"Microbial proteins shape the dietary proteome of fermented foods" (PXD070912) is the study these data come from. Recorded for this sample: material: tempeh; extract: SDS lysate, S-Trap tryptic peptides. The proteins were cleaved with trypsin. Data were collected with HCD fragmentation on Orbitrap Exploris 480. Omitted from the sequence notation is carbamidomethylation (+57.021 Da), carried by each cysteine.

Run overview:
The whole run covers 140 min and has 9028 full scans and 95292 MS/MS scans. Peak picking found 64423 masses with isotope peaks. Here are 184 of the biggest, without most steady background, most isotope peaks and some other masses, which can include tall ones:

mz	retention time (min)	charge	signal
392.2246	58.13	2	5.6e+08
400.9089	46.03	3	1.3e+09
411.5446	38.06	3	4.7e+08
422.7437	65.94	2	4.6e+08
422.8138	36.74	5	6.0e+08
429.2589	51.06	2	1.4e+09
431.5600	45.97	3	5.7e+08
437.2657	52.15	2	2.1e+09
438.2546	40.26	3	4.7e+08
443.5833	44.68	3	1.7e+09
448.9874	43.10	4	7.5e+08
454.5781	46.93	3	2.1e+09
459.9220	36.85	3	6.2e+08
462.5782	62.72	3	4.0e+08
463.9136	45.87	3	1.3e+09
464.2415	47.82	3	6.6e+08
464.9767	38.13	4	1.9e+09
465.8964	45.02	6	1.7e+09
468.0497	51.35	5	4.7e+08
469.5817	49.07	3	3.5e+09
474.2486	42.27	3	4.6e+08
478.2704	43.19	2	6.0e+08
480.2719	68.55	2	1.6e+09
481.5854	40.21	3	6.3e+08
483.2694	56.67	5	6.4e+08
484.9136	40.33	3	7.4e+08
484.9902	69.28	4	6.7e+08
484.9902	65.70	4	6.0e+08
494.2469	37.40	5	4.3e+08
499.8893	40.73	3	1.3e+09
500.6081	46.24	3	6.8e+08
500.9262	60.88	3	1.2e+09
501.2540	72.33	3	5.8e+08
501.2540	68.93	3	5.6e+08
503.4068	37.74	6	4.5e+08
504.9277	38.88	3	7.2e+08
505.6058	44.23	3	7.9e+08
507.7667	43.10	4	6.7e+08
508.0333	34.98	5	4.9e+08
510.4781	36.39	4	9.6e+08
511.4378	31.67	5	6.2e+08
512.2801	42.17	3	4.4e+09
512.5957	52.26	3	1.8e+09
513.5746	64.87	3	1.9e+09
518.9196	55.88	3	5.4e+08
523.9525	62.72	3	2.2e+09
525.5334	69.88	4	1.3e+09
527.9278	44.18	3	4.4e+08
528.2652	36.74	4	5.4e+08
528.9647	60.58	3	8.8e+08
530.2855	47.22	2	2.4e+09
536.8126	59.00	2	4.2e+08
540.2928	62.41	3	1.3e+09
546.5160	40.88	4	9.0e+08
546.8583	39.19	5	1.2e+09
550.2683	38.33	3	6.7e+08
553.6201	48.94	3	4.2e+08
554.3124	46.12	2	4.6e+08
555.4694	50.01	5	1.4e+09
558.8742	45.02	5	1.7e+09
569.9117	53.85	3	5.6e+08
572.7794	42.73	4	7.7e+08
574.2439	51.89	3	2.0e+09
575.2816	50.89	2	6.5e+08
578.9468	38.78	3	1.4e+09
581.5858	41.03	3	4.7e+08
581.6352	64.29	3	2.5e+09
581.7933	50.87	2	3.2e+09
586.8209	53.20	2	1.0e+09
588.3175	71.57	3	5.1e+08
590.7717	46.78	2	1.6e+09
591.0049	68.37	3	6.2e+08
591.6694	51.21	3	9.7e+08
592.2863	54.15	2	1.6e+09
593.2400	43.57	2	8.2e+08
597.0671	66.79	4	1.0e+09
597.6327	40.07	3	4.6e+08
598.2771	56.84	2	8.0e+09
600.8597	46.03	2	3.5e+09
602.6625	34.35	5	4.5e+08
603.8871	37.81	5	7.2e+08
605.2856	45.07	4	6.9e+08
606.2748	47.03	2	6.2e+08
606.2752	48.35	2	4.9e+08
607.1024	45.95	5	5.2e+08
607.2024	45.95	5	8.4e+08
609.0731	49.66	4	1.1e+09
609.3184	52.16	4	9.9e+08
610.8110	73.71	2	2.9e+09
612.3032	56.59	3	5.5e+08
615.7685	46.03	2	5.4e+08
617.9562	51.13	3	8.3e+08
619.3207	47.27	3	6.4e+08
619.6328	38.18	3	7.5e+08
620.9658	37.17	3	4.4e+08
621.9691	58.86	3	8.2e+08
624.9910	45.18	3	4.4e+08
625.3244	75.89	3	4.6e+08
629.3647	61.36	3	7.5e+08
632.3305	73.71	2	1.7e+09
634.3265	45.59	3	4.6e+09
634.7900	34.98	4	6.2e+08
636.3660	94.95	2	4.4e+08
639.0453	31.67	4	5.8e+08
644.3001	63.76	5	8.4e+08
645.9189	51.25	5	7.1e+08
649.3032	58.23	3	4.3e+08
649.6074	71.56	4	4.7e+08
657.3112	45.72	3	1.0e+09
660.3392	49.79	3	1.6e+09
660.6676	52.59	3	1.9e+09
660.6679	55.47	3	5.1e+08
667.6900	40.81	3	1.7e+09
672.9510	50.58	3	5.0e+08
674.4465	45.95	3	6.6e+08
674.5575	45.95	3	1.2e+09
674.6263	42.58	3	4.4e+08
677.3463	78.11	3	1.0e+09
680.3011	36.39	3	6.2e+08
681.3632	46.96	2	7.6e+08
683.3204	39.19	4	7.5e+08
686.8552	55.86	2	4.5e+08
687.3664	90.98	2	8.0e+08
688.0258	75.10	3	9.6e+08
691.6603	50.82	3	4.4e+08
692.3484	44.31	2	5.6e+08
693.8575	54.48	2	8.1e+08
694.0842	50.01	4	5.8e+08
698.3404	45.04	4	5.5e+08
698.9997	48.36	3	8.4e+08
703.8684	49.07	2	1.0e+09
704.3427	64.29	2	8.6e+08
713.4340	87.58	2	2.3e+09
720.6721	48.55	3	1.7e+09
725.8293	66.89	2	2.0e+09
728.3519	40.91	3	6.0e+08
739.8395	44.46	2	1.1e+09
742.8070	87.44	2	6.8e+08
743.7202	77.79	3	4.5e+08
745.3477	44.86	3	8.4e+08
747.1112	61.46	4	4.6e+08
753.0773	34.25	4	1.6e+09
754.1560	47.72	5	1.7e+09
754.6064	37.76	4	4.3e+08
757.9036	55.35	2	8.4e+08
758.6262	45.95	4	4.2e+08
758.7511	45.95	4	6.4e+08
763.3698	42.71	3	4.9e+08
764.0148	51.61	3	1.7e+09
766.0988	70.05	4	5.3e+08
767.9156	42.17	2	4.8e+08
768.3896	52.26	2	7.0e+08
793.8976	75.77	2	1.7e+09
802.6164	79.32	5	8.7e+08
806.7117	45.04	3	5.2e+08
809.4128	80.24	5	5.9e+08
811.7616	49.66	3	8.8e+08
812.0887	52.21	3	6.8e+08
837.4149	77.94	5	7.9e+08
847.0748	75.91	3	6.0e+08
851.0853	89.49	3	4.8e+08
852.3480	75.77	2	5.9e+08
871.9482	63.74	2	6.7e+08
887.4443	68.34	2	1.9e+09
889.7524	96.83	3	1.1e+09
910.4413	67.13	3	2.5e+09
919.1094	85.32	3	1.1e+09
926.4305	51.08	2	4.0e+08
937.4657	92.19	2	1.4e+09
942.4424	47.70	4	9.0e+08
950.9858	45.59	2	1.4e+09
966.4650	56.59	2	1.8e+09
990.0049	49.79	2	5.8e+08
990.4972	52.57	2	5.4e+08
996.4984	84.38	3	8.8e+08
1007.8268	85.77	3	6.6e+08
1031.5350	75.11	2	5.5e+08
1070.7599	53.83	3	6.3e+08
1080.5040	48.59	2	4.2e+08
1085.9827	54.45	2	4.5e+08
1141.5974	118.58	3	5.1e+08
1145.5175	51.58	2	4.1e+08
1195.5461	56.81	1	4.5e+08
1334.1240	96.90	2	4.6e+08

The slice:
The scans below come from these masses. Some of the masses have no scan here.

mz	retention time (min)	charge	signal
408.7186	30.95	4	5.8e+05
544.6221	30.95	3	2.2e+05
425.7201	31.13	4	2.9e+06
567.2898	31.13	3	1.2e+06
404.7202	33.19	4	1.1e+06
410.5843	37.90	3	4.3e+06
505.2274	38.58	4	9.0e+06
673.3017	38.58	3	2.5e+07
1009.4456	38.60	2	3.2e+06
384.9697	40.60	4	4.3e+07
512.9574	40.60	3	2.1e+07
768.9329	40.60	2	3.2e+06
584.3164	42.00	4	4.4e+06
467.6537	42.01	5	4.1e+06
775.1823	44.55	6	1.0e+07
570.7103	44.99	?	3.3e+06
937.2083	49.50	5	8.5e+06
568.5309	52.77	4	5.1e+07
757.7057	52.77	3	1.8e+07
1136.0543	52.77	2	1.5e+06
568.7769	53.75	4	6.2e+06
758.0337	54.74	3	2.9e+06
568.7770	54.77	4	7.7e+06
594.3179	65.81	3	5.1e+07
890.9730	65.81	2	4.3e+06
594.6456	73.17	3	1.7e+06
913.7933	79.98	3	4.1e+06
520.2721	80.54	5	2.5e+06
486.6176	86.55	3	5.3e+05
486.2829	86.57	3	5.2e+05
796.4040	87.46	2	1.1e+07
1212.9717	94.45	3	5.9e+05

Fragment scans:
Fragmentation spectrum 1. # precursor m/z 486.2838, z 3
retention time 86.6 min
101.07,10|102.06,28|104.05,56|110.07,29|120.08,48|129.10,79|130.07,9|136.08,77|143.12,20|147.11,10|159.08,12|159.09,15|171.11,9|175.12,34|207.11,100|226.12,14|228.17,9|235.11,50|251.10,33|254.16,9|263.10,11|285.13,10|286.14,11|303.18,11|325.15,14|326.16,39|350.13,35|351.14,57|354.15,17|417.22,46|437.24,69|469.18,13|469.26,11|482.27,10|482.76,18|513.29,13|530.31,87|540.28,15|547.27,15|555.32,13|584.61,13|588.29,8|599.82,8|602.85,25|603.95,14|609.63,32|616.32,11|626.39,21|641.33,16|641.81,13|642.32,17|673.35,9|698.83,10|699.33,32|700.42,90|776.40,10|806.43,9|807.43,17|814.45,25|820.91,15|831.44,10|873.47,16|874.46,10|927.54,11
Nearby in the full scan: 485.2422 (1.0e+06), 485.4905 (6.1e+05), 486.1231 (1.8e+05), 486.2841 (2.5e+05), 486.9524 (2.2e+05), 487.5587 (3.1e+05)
Peak assignments: {"y6": 700.42, "y4": 530.31, "imm(M)": 104.05, "y3": 417.22, "y1": 175.12, "b8": 814.45, "b6": 626.39, "y2": 303.18, "b9": 927.54, "LGD internal": 286.14, "imm(Q)": 101.07, "b2": 228.17}
Putative peptide: VKLGDIMGILNQR
Chance of being right: 0.99

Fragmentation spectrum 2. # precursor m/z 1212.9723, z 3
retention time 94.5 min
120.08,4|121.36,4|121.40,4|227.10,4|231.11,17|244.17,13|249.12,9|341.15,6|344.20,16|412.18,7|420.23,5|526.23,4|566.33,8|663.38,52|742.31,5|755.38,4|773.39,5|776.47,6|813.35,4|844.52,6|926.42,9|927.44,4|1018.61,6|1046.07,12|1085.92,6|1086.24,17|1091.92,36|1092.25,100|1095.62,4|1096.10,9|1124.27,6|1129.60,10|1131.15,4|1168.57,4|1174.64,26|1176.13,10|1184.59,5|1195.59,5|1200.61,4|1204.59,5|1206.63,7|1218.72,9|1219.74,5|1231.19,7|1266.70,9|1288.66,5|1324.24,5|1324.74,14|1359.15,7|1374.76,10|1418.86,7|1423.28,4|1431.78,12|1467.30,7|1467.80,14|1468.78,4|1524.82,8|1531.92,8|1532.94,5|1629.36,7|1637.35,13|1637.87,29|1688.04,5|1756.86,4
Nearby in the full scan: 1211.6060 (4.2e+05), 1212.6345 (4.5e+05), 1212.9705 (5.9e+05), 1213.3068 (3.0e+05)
Peak assignments: {"y6": 663.38, "y31²⁺ iso1": 1637.87, "y22²⁺": 1174.64, "b2-H2O": 231.11, "b3-H2O": 344.20, "y25²⁺ iso1": 1324.74, "y28²⁺ iso1": 1467.80, "y31²⁺": 1637.35, "y2": 244.17, "y19²⁺": 1046.07, "y27²⁺": 1431.78, "y26²⁺": 1374.76, "y32³⁺": 1129.60, "y24²⁺": 1266.70, "b2": 249.12, "y11": 1218.72, "y14": 1531.92, "y5": 566.33, "y13": 1418.86, "y23²⁺": 1231.19, "prec-NH3³⁺": 1206.63, "y28²⁺": 1467.30, "PENA internal": 412.18, "PEN internal": 341.15, "y16²⁺": 844.52, "y9": 1018.61, "y7": 776.47, "y16": 1688.04, "y25²⁺": 1324.24, "b7": 773.39, "PPPQ internal": 420.23, "b7-H2O": 755.38, "PENAN internal": 526.23, "PE internal": 227.10, "imm(F)": 120.08, "y20²⁺": 1095.62}
Putative peptide: FTLPENANTDAISAVCQDGVLTVTVNKLPPPQPK via the M+2 peak
Chance of being right: 0.98

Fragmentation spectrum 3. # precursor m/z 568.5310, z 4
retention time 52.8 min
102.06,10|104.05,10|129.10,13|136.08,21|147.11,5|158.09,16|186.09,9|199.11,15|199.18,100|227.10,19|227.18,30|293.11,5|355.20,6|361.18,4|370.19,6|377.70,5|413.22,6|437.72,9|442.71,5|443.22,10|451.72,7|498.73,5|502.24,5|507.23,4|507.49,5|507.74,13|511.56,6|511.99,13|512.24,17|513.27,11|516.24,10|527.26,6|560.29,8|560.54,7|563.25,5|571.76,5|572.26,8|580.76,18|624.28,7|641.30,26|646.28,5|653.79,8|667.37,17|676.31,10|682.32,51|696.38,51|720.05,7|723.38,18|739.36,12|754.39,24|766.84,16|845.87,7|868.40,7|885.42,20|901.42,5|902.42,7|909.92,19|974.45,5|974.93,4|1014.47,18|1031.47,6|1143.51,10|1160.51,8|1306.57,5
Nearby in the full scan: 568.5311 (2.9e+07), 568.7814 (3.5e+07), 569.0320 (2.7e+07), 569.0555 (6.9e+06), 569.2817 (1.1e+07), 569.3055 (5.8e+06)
Peak assignments: {"a2": 199.18, "y17³⁺": 682.32, "b2": 227.18, "y5": 641.30, "y6": 754.39, "imm(Y)": 136.08, "y7": 885.42, "y15²⁺": 909.92, "PE internal": 227.10, "y8": 1014.47, "y17⁴⁺ iso1": 512.24, "y12²⁺": 766.84, "TP internal": 199.11, "y8²⁺": 507.74, "y17⁴⁺": 511.99, "y1-H2O": 129.10, "PEKGT internal": 513.27, "imm(M)": 104.05, "y9": 1143.51, "imm(E)": 102.06, "y7²⁺": 443.22, "y10²⁺": 653.79, "y9²⁺": 572.26, "y14²⁺": 845.87, "y5-NH3": 624.28, "y7-NH3": 868.40, "y12³⁺": 511.56, "PEK internal": 355.20, "y3": 413.22, "y4": 527.26, "y1": 147.11, "y6²⁺": 377.70, "y16²⁺": 974.45, "y8-H2O²⁺": 498.73, "y9-H2O²⁺": 563.25, "y15-NH3²⁺": 901.42, "y10": 1306.57, "EY internal": 293.11}
Putative peptide: LLPEKGTPEYEEMINNHEK
Chance of being right: 0.99

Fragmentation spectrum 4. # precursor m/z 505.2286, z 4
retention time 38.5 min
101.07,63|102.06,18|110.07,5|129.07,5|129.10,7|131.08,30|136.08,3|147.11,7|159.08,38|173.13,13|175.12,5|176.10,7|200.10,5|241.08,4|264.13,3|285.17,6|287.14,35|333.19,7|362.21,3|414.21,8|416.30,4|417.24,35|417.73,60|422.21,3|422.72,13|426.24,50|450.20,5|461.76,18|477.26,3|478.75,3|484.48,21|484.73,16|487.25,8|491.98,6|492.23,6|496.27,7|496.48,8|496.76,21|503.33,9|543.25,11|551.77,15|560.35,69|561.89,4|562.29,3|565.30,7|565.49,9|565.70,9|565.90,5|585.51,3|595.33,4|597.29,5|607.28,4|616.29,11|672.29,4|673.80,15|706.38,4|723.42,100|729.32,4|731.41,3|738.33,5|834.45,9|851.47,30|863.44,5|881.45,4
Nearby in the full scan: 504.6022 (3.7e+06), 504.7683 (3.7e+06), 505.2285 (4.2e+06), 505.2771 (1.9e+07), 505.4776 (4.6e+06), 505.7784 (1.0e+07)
Peak assignments: {"imm(Q)": 101.07, "y2-NH3": 287.14, "imm(E)": 102.06, "y10²⁺": 673.80, "y8²⁺": 551.77, "y6²⁺": 422.72, "y9²⁺": 616.29, "b4": 543.25, "b3": 414.21, "y7²⁺": 487.25, "b2": 285.17, "y1": 175.12, "y11²⁺": 738.33, "y9-H2O²⁺": 607.28, "y11-H2O²⁺": 729.32, "b5": 672.29}
Putative peptide: RQEEEDEEEPTRWER
Chance of being right: 0.99

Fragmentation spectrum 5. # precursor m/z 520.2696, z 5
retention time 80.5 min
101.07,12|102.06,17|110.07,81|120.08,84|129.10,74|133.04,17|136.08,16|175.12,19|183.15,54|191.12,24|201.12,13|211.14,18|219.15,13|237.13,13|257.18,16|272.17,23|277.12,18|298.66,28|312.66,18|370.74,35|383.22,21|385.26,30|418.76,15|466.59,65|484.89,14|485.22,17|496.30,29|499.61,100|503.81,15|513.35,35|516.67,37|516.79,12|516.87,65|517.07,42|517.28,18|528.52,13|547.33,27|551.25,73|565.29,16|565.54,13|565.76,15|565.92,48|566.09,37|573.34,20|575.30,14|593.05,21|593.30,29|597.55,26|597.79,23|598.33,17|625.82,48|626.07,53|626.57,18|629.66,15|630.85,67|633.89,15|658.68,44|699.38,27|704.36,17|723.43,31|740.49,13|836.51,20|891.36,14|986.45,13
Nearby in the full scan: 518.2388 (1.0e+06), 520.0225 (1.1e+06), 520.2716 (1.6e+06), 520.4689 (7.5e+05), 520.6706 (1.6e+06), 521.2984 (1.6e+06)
Peak assignments: {"y13³⁺": 499.61, "imm(F)": 120.08, "imm(H)": 110.07, "b9²⁺": 551.25, "y11²⁺": 630.85, "y12³⁺": 466.59, "prec-H2O⁵⁺ iso1": 516.87, "a2": 183.15, "y17³⁺": 658.68, "prec-H2O⁵⁺ iso2": 517.07, "prec-H2O⁵⁺": 516.67, "y4": 513.35, "y7²⁺": 370.74, "y3": 385.26, "y12²⁺": 699.38, "y2": 272.17, "y10²⁺": 573.34, "y1": 175.12, "b5²⁺": 312.66, "EF internal": 277.12, "b2": 211.14, "y18³⁺": 704.36, "b8-NH3²⁺": 485.22, "imm(E)": 102.06, "imm(Y)": 136.08, "y4²⁺": 257.18, "y16³⁺": 629.66, "b12³⁺": 484.89, "y7": 740.49, "VH internal": 237.13, "b17²⁺": 986.45, "imm(Q)": 101.07, "y9²⁺": 516.79}
Putative peptide: PIEFHSFQDVHDLYEGGIKLPR
Chance of being right: 0.99

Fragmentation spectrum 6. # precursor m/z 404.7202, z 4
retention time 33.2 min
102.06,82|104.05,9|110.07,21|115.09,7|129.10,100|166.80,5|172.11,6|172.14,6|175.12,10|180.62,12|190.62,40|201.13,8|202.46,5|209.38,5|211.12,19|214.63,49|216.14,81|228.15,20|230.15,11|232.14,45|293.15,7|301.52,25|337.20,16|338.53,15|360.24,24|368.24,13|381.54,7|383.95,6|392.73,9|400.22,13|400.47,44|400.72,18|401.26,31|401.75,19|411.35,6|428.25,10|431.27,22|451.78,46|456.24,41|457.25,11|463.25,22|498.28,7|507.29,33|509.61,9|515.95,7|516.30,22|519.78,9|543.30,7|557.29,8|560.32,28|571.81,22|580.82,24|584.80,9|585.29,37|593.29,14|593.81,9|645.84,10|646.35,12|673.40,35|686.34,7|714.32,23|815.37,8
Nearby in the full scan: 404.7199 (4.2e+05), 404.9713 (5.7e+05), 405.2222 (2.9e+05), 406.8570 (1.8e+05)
Peak assignments: {"imm(E)": 102.06, "y4²⁺": 216.14, "y8²⁺": 451.78, "y2": 232.14, "prec-NH3⁴⁺": 400.47, "b4": 456.24, "b5": 585.29, "y6": 673.40, "y9-H2O²⁺": 507.29, "y5": 560.32, "y8³⁺": 301.52, "y3": 360.24, "y10²⁺": 580.82, "b6": 714.32, "y9²⁺": 516.30, "y10-H2O²⁺": 571.81, "y4": 431.27, "b2": 228.15, "b2-NH3": 211.12, "prec-NH3⁴⁺ iso1": 400.72, "y6²⁺": 337.20, "b10²⁺": 593.29, "prec-H2O⁴⁺": 400.22, "y3²⁺": 180.62, "y11²⁺": 646.35, "TK internal": 230.15, "a4": 428.25, "y1": 175.12, "y7-NH3²⁺": 392.73, "imm(M)": 104.05, "b7": 815.37, "a5": 557.29, "b5²⁺": 293.15, "y3-NH3²⁺": 172.11}
Putative peptide: ARPMEETKLEAKGR
Chance of being right: 0.99

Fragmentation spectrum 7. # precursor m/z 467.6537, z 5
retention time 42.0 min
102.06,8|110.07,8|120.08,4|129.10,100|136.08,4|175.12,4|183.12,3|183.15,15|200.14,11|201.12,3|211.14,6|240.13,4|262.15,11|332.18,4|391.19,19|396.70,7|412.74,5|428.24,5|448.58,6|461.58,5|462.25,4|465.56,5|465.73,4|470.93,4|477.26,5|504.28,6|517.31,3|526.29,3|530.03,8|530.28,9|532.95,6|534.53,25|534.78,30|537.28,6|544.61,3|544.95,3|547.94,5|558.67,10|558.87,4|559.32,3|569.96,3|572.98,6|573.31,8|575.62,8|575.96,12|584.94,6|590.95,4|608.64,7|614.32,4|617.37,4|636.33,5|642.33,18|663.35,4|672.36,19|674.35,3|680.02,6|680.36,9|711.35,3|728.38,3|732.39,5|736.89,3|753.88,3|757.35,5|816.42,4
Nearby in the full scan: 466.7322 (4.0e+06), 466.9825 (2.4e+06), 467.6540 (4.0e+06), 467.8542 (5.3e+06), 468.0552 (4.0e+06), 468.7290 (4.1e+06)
Peak assignments: {"y3": 391.19, "y11²⁺": 672.36, "y16³⁺": 642.33, "y14³⁺ iso1": 575.96, "y2": 262.15, "b2": 200.14, "y17³⁺ iso1": 680.36, "imm(H)": 110.07, "y14³⁺": 575.62, "imm(E)": 102.06, "y15³⁺": 608.64, "y11³⁺": 448.58, "y4": 504.28, "y17³⁺": 680.02, "y13³⁺": 537.28, "y6": 732.39, "y1": 175.12, "PLTVDH internal": 663.35, "y5": 617.37, "PLTVD internal": 526.29, "y12²⁺": 736.89, "b2-NH3": 183.12, "y12-NH3²⁺": 728.38, "y9²⁺": 559.32}
Putative peptide: AKPLTVDHEPEKEKDLIESR
Chance of being right: 0.99

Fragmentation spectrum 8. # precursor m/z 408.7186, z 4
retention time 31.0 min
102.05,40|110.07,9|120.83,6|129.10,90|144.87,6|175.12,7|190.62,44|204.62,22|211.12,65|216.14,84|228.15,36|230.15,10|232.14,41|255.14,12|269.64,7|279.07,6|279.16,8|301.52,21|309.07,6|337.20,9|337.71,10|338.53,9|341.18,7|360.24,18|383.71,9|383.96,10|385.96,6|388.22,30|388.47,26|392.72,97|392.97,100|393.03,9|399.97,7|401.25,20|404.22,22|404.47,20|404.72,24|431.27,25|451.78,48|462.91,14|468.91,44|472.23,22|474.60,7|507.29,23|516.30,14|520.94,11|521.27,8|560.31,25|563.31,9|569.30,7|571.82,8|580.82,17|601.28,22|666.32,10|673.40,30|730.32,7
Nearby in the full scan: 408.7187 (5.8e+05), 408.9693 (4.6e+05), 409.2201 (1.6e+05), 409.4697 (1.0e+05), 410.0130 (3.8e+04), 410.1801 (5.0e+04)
Against scan 6, the neutral mass is about 15.99 Da heavier. Recurring here: scan 6's y4²⁺, y5, y6, y6²⁺, y8²⁺, y8³⁺, y9²⁺ and y10²⁺. Shifted by that mass: scan 6's b4 to 472.23, b5 to 601.28, b6 to 730.32.
Peak assignments: {"prec-CH4SO⁴⁺ iso1": 392.97, "prec-CH4SO⁴⁺": 392.72, "y4²⁺": 216.14, "b2-NH3": 211.12, "y8²⁺": 451.78, "y12³⁺": 468.91, "y2": 232.14, "imm(E)": 102.05, "b2": 228.15, "y6": 673.40, "y4": 431.27, "y5": 560.31, "prec-NH3⁴⁺ iso1": 404.72, "y9-H2O²⁺": 507.29, "b5": 601.28, "b4": 472.23, "prec-H2O⁴⁺": 404.22, "y8³⁺": 301.52, "prec-NH3⁴⁺": 404.47, "y7²⁺": 401.25, "y3": 360.24, "y10²⁺": 580.82, "y9²⁺": 516.30, "y13³⁺": 520.94, "b6-CH4SO": 666.32, "TK internal": 230.15, "y6²⁺": 337.20, "y10-H2O²⁺": 571.82, "b6": 730.32, "y1": 175.12}
Putative peptide: ARPM(+15.99)EETKLEAKGR
Chance of being right: 0.99

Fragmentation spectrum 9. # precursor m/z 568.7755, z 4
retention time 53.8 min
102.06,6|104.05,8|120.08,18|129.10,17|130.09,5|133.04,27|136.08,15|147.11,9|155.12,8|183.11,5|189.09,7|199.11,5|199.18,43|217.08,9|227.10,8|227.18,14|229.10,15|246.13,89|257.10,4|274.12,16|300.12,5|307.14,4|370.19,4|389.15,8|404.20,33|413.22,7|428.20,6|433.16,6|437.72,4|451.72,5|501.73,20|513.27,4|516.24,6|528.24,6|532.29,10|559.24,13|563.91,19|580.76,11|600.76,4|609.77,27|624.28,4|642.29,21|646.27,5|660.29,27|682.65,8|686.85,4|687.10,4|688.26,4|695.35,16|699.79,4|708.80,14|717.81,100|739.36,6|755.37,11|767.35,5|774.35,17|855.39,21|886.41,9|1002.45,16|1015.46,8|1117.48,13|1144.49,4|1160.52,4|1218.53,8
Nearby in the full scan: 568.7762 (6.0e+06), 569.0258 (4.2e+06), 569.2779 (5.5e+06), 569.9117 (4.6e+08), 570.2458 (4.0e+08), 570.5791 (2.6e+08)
Relative to scan 3, this peptide measures about 0.98 Da heavier. Shared peaks include scan 3's b2, y1 and y3. Moved by the same mass: scan 3's y4 to 528.24, y5 to 642.29, y6 to 755.37, y7 to 886.41, y8 to 1015.46.
Peak assignments: {"a2": 199.18, "y5": 642.29, "y1-H2O": 129.10, "imm(Y)": 136.08, "b2": 227.18, "y6": 755.37, "y1": 147.11, "y7": 886.41, "y17³⁺": 682.65, "imm(M)": 104.05, "y8": 1015.46, "y3": 413.22, "y4": 528.24, "imm(E)": 102.06, "y1-NH3": 130.09, "y5-H2O": 624.28, "y9": 1144.49}
Putative peptide: LLPEKGTPEYEEMINN(+0.98)HEK
Chance of being right: 0.95
Other possibilities: LLPEKGTPEYEEMIN(+0.98)NHEK [0.05]
The site of the modification is ambiguous.

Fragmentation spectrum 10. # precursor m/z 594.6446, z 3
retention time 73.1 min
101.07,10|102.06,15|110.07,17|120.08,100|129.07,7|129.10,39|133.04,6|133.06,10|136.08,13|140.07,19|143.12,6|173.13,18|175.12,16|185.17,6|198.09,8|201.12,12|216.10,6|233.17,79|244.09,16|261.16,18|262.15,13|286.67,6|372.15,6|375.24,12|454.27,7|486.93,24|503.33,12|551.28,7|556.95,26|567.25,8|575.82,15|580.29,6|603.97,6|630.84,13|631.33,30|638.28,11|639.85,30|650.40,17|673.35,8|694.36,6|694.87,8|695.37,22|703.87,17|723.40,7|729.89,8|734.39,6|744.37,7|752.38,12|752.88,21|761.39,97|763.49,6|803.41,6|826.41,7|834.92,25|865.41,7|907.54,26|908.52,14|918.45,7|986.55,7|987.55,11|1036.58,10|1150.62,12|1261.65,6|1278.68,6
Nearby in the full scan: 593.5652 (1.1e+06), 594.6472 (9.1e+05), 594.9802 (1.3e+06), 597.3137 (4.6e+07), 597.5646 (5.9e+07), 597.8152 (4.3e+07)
Peak assignments: {"imm(F)": 120.08, "y13²⁺": 761.39, "a2": 233.17, "y11-NH3²⁺": 631.33, "y11²⁺": 639.85, "y8": 907.54, "y14³⁺": 556.95, "y14²⁺": 834.92, "y12-NH3²⁺": 695.37, "y13-NH3²⁺": 752.88, "b2": 261.16, "SI-CO internal": 173.13, "y5": 650.40, "y12²⁺": 703.87, "N(+0.98)Q internal": 244.09, "y1": 175.12, "y10²⁺": 575.82, "imm(E)": 102.06, "y11-H2O²⁺": 630.84, "y2": 262.15, "y10": 1150.62, "SI internal": 201.12, "y4": 503.33, "b13-NH3²⁺": 752.38, "y3": 375.24, "y9": 1036.58, "imm(Q)": 101.07, "y12-H2O²⁺": 694.87, "y8²⁺": 454.27, "y14-NH3²⁺": 826.41, "N(+0.98)QQ internal": 372.15, "y11": 1278.68, "N(+0.98)Q-CO internal": 216.10, "y6": 763.49, "y11-NH3": 1261.65}
Putative peptide: LFN(+0.98)QQNEGSIFKISR
Chance of being right: 0.95

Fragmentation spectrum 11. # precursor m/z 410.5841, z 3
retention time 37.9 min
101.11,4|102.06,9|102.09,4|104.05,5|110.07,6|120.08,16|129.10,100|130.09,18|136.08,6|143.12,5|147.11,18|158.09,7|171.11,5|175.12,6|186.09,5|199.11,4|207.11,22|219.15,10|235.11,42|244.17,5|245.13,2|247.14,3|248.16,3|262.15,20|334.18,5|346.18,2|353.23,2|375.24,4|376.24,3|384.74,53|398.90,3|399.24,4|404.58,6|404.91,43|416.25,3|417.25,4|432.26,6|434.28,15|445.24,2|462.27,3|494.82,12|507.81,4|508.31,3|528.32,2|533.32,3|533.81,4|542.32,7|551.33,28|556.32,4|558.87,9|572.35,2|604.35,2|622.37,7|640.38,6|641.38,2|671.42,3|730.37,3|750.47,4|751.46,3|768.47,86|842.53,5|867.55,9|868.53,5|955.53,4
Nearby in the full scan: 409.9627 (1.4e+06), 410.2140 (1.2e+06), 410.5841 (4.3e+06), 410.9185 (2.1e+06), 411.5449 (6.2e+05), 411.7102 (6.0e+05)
Peak assignments: {"y1-H2O": 129.10, "y7": 768.47, "y7²⁺": 384.74, "prec-NH3³⁺": 404.91, "SF internal": 235.11, "y10²⁺": 551.33, "SF-CO internal": 207.11, "y1-NH3": 130.09, "y1": 147.11, "imm(F)": 120.08, "y8²⁺": 434.28, "FV-CO internal": 219.15, "y8": 867.55, "b10²⁺": 542.32, "PVRPAT internal": 622.37, "prec-H2O³⁺": 404.58, "b6-H2O": 640.38, "SFV internal": 334.18, "b7-NH3²⁺": 399.24, "a1": 101.11, "b10-NH3²⁺": 533.81, "b2-NH3": 199.11, "y7-H2O": 750.47, "y9²⁺": 507.81, "y4": 416.25, "y6": 671.42, "b4": 462.27, "y2": 248.16, "FV internal": 247.14, "b4-NH3": 445.24, "b3-NH3": 346.18, "PVR internal": 353.23, "y5": 572.35}
Putative peptide: KSFVPVRPATK
Chance of being right: 0.99

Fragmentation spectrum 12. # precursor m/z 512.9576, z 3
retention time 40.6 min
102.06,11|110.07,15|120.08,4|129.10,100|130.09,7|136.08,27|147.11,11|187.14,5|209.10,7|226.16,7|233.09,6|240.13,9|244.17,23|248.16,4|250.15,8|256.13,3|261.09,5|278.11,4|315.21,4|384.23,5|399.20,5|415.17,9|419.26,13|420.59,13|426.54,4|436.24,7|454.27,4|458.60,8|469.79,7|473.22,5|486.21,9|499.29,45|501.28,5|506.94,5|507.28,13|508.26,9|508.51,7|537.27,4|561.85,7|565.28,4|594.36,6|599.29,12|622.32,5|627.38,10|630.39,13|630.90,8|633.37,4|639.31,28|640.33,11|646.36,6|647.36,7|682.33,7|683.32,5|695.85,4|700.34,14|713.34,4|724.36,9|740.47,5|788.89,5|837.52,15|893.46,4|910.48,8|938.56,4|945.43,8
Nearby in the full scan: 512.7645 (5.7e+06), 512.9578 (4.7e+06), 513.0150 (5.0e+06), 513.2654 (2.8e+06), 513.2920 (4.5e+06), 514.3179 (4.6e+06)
Peak assignments: {"y1-H2O": 129.10, "y5": 499.29, "imm(Y)": 136.08, "y2": 244.17, "imm(H)": 110.07, "y8": 837.52, "b6": 700.34, "prec-NH3³⁺": 507.28, "y12²⁺": 630.39, "y12³⁺": 420.59, "y8²⁺": 419.26, "b5": 599.29, "y1": 147.11, "y6": 627.38, "b4": 486.21, "b3": 415.17, "y5²⁺": 250.15, "y13³⁺": 458.60, "b8": 910.48, "y11²⁺": 561.85, "b6-H2O": 682.33, "y9²⁺": 469.79, "y1-NH3": 130.09, "HA internal": 209.10, "y2-H2O": 226.16, "PLKPSA internal": 594.36, "b7²⁺": 399.20, "y7": 740.47, "y4-H2O": 384.23, "b2-NH3": 261.09, "y3": 315.21, "y9": 938.56, "b2": 278.11, "b8-NH3": 893.46, "PSA internal": 256.13}
Putative peptide: YNHAITPLKPSAPK
Chance of being right: 0.99

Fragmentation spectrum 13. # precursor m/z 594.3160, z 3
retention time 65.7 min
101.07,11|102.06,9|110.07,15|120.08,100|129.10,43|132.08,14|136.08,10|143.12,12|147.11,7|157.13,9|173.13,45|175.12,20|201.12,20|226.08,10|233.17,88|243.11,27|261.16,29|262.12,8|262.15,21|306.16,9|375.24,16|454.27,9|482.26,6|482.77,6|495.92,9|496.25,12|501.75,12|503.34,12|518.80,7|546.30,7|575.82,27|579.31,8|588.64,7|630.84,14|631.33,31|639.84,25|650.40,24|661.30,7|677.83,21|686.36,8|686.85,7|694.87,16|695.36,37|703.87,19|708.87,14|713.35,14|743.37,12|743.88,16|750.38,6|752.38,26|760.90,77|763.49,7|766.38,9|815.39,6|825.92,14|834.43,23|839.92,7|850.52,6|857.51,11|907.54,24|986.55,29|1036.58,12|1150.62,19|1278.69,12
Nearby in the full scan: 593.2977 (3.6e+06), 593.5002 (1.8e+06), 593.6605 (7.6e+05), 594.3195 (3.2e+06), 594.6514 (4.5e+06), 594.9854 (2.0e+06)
Compared with scan 10, this peptide measures about 0.99 Da lighter. Recurring here: scan 10's y8, y8²⁺, y9, y10, y10²⁺, y11, y11²⁺ and y12²⁺. Moved by the same mass, divided by the ion's charge: that scan's y13²⁺ to 760.90, y14²⁺ to 834.43.
Peak assignments: {"imm(F)": 120.08, "a2": 233.17, "y13²⁺": 760.90, "SI-CO internal": 173.13, "y12-NH3²⁺": 695.36, "y11-NH3²⁺": 631.33, "b2": 261.16, "NQ internal": 243.11, "y10²⁺": 575.82, "y13-NH3²⁺": 752.38, "y11²⁺": 639.84, "y8": 907.54, "y5": 650.40, "y14²⁺": 834.43, "y2": 262.15, "y1": 175.12, "SI internal": 201.12, "y12²⁺": 703.87, "y10": 1150.62, "y12-H2O²⁺": 694.87, "y11-H2O²⁺": 630.84, "y14-NH3²⁺": 825.92, "y4": 503.34, "y11": 1278.69, "y9": 1036.58, "imm(Q)": 101.07, "y8²⁺": 454.27, "imm(E)": 102.06, "FN internal": 262.12, "prec-NH3³⁺": 588.64, "y9²⁺": 518.80, "y7": 850.52}
Putative peptide: LFNQQNEGSIFKISR
Chance of being right: 0.99

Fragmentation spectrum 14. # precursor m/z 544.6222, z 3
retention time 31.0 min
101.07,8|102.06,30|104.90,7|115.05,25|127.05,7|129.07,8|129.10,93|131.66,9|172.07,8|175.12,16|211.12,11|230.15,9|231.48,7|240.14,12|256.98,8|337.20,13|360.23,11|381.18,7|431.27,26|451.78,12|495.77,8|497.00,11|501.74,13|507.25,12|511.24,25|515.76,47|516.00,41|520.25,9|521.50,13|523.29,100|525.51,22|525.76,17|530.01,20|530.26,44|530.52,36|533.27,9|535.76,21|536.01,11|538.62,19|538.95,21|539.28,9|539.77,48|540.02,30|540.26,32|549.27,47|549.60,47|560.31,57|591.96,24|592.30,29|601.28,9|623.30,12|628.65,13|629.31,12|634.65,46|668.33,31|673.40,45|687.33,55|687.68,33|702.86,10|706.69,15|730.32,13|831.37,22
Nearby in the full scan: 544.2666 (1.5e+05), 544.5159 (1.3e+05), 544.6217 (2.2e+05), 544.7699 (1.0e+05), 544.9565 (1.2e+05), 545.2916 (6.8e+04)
The same neutral mass as scan 8, at another charge and at about the same time. Shared peaks include scan 8's b6, y1, y3, y4, y5, y6, y6²⁺ and y8²⁺.
Peak assignments: {"prec-CH4SO³⁺": 523.29, "y5": 560.31, "y6": 673.40, "imm(E)": 102.06, "b10-H2O²⁺": 592.30, "y4": 431.27, "b7": 831.37, "prec-NH3³⁺": 538.95, "prec-H2O³⁺": 538.62, "y1": 175.12, "y6²⁺": 337.20, "b6": 730.32, "y8²⁺": 451.78, "b2-NH3": 211.12, "y3": 360.23, "y12²⁺": 702.86, "b5": 601.28}
Putative peptide: ARPM(+15.99)EETKLEAKGR
Chance of being right: 0.99

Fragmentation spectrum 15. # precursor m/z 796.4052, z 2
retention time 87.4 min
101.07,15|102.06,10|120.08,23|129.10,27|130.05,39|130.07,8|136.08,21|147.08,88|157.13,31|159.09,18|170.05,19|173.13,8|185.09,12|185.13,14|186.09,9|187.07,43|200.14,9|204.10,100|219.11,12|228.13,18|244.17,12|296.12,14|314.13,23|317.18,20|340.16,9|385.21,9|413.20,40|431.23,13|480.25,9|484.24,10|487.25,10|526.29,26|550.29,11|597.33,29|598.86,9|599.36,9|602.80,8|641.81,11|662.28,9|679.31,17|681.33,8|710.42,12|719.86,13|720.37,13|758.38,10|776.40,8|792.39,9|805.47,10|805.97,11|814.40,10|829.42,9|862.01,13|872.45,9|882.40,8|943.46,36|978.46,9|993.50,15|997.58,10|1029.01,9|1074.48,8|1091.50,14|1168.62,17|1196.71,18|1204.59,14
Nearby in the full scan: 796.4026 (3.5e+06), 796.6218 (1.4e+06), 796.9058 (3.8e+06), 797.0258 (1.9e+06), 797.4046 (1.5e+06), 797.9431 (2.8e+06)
Peak assignments: {"y2": 204.10, "y1": 147.08, "y2-NH3": 187.07, "PSEV internal": 413.20, "y1-NH3": 130.05, "a2": 157.13, "b6": 597.33, "PSEVL internal": 526.29, "PSE internal": 314.13, "imm(Y)": 136.08, "y3": 317.18, "imm(Q)": 101.07, "b2": 185.13, "PSE-H2O internal": 296.12, "y4": 431.23, "imm(E)": 102.06, "b5-H2O": 480.25, "y2-H2O": 186.09, "y9-NH3": 978.46, "y8": 882.40, "y6": 681.33}
Putative peptide: AIPSEVLSNSYNLGQ
Chance of being right: 0.99

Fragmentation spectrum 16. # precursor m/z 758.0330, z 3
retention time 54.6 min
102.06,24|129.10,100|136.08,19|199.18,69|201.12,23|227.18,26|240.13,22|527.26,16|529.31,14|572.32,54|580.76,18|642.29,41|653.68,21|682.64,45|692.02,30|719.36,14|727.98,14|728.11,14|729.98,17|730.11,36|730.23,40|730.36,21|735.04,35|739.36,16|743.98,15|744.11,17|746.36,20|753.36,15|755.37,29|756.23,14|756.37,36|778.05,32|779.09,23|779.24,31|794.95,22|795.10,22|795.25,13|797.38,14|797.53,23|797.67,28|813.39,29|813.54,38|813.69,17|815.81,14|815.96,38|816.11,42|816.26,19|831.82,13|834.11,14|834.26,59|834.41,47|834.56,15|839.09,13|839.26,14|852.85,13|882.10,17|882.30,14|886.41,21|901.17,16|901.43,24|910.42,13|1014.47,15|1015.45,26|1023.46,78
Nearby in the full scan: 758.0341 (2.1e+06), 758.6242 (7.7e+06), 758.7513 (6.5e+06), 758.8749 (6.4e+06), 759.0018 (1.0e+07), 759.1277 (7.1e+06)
Same neutral mass as scan 9, in a different charge state. A modification may sit on another residue here, which would move the fragments between the two sites. Recurring here: scan 9's b2, y5, y6, y7, y8 and y17³⁺.
Peak assignments: {"y1-H2O": 129.10, "y17²⁺": 1023.46, "a2": 199.18, "y17³⁺": 682.64, "y5": 642.29, "y6": 755.37, "b2": 227.18, "y8": 1015.45, "imm(E)": 102.06, "y7": 886.41, "imm(Y)": 136.08, "y4": 527.26, "y17-H2O²⁺": 1014.47, "y15²⁺": 910.42}
Putative peptide: LLPEKGTPEYEEMIN(+0.98)NHEK
Chance of being right: 0.85

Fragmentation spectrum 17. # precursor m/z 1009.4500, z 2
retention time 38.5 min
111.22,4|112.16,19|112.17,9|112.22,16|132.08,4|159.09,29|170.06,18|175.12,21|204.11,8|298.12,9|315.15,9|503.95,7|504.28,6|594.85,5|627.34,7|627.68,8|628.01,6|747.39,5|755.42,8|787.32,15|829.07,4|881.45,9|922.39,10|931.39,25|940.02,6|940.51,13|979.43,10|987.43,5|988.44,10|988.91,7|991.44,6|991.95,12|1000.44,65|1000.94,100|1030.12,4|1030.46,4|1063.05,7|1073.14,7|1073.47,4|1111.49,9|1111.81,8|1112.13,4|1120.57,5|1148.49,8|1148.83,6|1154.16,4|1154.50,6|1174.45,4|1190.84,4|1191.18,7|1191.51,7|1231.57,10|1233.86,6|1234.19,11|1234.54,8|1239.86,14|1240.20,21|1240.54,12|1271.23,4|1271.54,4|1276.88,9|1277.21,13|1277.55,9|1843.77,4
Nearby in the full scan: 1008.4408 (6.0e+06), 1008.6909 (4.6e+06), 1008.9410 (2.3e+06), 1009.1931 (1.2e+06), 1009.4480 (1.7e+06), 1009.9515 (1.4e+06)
Peak assignments: {"prec-NH3²⁺": 1000.94, "prec-H2O²⁺": 1000.44, "imm(W)": 159.09, "y14²⁺": 931.39, "y1": 175.12, "b6": 787.32, "y9": 1231.57, "b14²⁺": 922.39, "y5": 747.39, "b14": 1843.77, "b9": 1174.45}
Putative peptide: RQEEEDEEEPTRWER
Chance of being right: 0.90

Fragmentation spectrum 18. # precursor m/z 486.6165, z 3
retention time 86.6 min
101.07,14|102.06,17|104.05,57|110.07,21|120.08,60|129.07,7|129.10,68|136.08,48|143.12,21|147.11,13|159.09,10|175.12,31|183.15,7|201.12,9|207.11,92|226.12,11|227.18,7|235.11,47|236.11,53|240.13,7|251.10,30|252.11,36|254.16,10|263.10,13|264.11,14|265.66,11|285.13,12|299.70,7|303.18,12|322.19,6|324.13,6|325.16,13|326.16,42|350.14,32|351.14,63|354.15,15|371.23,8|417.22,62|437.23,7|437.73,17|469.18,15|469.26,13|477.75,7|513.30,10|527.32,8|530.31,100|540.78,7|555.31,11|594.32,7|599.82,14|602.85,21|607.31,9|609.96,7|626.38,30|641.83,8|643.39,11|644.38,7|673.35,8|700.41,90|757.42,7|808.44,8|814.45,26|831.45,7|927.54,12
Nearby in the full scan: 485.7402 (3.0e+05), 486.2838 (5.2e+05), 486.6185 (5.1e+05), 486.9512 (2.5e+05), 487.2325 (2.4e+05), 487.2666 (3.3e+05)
Peak assignments: {"y4": 530.31, "y6": 700.41, "y3": 417.22, "imm(M)": 104.05, "y1": 175.12, "b6": 626.38, "b8": 814.45, "imm(Q)": 101.07, "b9": 927.54, "y2": 303.18, "y5": 643.39, "y4²⁺": 265.66, "b5": 513.30, "y7": 831.45, "b7": 757.42, "y5²⁺": 322.19}
Putative peptide: VKLGDIMGILNQR via the M+1 peak
Chance of being right: 0.99

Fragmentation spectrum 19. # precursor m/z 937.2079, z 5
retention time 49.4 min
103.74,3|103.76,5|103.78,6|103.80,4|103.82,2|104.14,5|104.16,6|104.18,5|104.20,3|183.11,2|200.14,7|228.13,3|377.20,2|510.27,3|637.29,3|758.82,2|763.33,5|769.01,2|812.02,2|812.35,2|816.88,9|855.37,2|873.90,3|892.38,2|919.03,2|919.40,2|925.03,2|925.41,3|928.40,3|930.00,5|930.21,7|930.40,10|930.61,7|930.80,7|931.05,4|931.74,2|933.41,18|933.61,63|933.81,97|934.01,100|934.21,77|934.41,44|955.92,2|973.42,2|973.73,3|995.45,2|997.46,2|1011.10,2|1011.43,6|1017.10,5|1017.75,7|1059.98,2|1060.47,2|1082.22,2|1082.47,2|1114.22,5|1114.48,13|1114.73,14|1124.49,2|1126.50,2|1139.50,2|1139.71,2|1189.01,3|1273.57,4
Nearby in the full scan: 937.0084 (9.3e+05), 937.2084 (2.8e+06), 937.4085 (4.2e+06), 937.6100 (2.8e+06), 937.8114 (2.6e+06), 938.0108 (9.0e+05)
Peak assignments: {"prec-H2O⁵⁺ iso2": 934.01, "prec-H2O⁵⁺ iso1": 933.81, "prec-H2O⁵⁺ iso3": 934.21, "prec-H2O⁵⁺": 933.61, "y13²⁺": 816.88, "a2": 200.14, "y10": 1273.57, "b2": 228.13, "y14²⁺": 873.90, "y4": 510.27, "y10²⁺": 637.29, "b18³⁺": 769.01, "y9": 1126.50, "y6²⁺": 377.20, "b15²⁺": 955.92, "b19³⁺": 812.02, "y8": 997.46}
Putative peptide: QVEEETREKEEEHQEQHEEEEDENPYVFEEDKDFSTR
Chance of being right: 0.90

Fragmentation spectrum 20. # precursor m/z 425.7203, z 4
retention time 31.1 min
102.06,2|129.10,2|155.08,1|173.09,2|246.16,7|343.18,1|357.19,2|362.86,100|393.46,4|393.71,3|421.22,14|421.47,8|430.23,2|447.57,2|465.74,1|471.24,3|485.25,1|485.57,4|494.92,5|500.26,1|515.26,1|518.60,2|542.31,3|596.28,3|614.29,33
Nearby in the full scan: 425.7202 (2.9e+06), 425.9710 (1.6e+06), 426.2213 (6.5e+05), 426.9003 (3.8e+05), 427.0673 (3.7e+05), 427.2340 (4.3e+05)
Peak assignments: {"y10³⁺": 362.86, "b6": 614.29, "b8²⁺": 421.22, "prec-NH3⁴⁺": 421.47, "y2": 246.16, "y15⁴⁺": 393.46, "b14³⁺": 485.57, "b6-H2O": 596.28, "y15⁴⁺ iso1": 393.71, "y8²⁺": 430.23, "a1": 102.06, "a2": 173.09, "y7-NH3²⁺": 357.19, "y4-NH3": 500.26}
Putative peptide: EAAARDAREAAARDAR
Chance of being right: 0.60

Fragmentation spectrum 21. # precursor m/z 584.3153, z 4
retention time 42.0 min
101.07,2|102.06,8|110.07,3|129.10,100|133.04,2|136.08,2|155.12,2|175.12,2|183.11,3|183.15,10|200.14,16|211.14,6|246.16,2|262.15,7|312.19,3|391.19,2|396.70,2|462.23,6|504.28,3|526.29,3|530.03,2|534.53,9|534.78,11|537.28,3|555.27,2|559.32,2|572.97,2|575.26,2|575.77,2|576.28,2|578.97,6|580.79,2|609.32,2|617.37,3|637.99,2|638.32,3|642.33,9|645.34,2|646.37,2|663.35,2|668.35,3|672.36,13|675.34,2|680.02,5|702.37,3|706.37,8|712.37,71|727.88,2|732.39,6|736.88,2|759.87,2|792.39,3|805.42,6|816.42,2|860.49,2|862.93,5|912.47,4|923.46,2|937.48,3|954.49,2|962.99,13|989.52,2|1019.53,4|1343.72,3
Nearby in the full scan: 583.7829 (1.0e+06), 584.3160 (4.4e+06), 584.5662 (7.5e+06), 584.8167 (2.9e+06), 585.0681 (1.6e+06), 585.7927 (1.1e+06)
Same neutral mass as scan 7, at another charge and at about the same time. Shared peaks include scan 7's y5, y6, y9²⁺, y11²⁺, y12²⁺, y13³⁺, y16³⁺ and y17³⁺.
Peak assignments: {"y18³⁺": 712.37, "b2": 200.14, "y16²⁺": 962.99, "y11²⁺": 672.36, "y18⁴⁺ iso1": 534.78, "PL-CO internal": 183.15, "y16³⁺": 642.33, "y18⁴⁺": 534.53, "imm(E)": 102.06, "y2": 262.15, "PL internal": 211.14, "y13²⁺": 805.42, "y6": 732.39, "y17³⁺": 680.02, "y14²⁺": 862.93, "y15²⁺": 912.47, "y17²⁺": 1019.53, "y5": 617.37, "imm(H)": 110.07, "PLTVD internal": 526.29, "y4": 504.28, "b2-NH3": 183.11, "y13³⁺": 537.28, "PLT internal": 312.19, "y11": 1343.72, "y9²⁺": 559.32, "y1": 175.12, "y7": 860.49, "y8": 989.52, "y11-H2O²⁺": 663.35, "y3": 391.19, "y12²⁺": 736.88, "b11²⁺": 609.32, "y12-H2O²⁺": 727.88}
Putative peptide: AKPLTVDHEPEKEKDLIESR
Chance of being right: 0.99

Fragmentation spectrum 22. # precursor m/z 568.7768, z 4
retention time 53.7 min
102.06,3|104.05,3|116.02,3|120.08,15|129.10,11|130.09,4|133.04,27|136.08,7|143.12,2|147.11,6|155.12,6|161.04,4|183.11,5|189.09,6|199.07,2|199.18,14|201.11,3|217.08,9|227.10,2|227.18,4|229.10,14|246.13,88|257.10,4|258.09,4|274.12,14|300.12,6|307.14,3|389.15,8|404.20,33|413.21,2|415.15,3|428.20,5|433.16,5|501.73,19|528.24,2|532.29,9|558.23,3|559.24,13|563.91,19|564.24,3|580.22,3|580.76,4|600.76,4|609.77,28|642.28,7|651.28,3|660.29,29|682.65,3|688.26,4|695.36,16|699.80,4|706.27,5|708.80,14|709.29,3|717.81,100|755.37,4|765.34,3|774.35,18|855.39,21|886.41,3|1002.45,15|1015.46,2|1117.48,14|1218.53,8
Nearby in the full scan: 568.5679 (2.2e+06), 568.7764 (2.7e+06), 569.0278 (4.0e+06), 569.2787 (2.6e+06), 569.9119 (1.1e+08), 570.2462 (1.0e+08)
Same neutral mass as scan 16, in a different charge state. A modification may sit on another residue here, which would move the fragments between the two sites. Recurring here: scan 16's b2, y5, y6, y7, y8 and y17³⁺.
Peak assignments: {"a2": 199.18, "y1-H2O": 129.10, "imm(Y)": 136.08, "y5": 642.28, "y1": 147.11, "b2": 227.18, "y1-NH3": 130.09, "y6": 755.37, "y7": 886.41, "y9-NH3²⁺": 564.24, "imm(E)": 102.06, "y17³⁺": 682.65, "imm(M)": 104.05, "y4": 528.24, "y8": 1015.46, "y3": 413.21}
Putative peptide: LLPEKGTPEYEEMINN(+0.98)HEK
Chance of being right: 0.85
Other possibilities: LLPEKGTPEYEEMIN(+0.98)NHEK [0.05]
The site of the modification is ambiguous.

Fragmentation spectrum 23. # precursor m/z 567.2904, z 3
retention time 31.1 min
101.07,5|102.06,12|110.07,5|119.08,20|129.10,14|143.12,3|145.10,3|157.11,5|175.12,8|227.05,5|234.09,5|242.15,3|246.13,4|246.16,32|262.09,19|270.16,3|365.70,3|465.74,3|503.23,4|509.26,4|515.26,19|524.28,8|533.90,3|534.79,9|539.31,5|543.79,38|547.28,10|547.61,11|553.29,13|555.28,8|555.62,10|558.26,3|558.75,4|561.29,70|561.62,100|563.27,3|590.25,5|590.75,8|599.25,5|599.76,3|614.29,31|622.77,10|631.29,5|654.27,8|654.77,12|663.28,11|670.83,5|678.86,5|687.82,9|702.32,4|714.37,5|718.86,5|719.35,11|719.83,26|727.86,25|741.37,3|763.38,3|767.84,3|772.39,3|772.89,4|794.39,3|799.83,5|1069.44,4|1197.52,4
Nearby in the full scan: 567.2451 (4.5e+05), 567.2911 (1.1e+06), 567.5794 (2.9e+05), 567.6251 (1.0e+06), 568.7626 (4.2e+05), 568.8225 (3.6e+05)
Peak assignments: {"prec-NH3³⁺": 561.62, "prec-H2O³⁺": 561.29, "y10²⁺": 543.79, "y2": 246.16, "b6": 614.29, "b14²⁺": 727.86, "a1": 102.06, "b14-NH3²⁺": 719.35, "y10-H2O²⁺": 534.79, "y15³⁺": 524.28, "y1": 175.12, "y1-H2O": 157.11, "b14-H2O²⁺": 718.86, "b15²⁺": 763.38, "y7²⁺": 365.70}
Putative peptide: EAAARDAREAAARDAR
Chance of being right: 0.90
Probably co-isolated: TCLQQCDSM(+15.99)KQER, 3+, precursor 567.25. Ions: b2 262.09, b4 503.23, b5 631.29, y6 794.39, y8 1069.44

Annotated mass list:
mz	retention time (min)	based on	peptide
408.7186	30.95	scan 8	ARPM(+15.99)EETKLEAKGR
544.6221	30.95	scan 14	ARPM(+15.99)EETKLEAKGR
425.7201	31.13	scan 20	EAAARDAREAAARDAR (uncertain)
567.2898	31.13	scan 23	EAAARDAREAAARDAR
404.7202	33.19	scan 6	ARPMEETKLEAKGR
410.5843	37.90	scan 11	KSFVPVRPATK
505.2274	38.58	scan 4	RQEEEDEEEPTRWER
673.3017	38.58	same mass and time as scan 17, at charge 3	RQEEEDEEEPTRWER
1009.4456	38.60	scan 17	RQEEEDEEEPTRWER
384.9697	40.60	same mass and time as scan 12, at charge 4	YNHAITPLKPSAPK
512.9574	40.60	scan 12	YNHAITPLKPSAPK
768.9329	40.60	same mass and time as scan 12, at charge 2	YNHAITPLKPSAPK
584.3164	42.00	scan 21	AKPLTVDHEPEKEKDLIESR
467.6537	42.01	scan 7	AKPLTVDHEPEKEKDLIESR
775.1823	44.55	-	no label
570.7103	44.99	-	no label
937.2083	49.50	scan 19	QVEEETREKEEEHQEQHEEEEDENPYVFEEDKDFSTR
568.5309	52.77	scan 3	LLPEKGTPEYEEMINNHEK
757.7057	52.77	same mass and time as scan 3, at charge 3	LLPEKGTPEYEEMINNHEK
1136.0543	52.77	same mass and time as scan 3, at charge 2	LLPEKGTPEYEEMINNHEK
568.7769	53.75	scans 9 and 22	LLPEKGTPEYEEMINN(+0.98)HEK (site uncertain)
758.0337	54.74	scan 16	LLPEKGTPEYEEMIN(+0.98)NHEK
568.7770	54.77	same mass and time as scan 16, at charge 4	LLPEKGTPEYEEMIN(+0.98)NHEK
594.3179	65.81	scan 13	LFNQQNEGSIFKISR
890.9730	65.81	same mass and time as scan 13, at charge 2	LFNQQNEGSIFKISR
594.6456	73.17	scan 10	LFN(+0.98)QQNEGSIFKISR
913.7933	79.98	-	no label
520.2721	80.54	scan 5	PIEFHSFQDVHDLYEGGIKLPR
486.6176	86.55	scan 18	VKLGDIMGILNQR via the M+1 peak
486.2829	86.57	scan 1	VKLGDIMGILNQR
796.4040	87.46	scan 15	AIPSEVLSNSYNLGQ
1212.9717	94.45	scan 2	FTLPENANTDAISAVCQDGVLTVTVNKLPPPQPK via the M+2 peak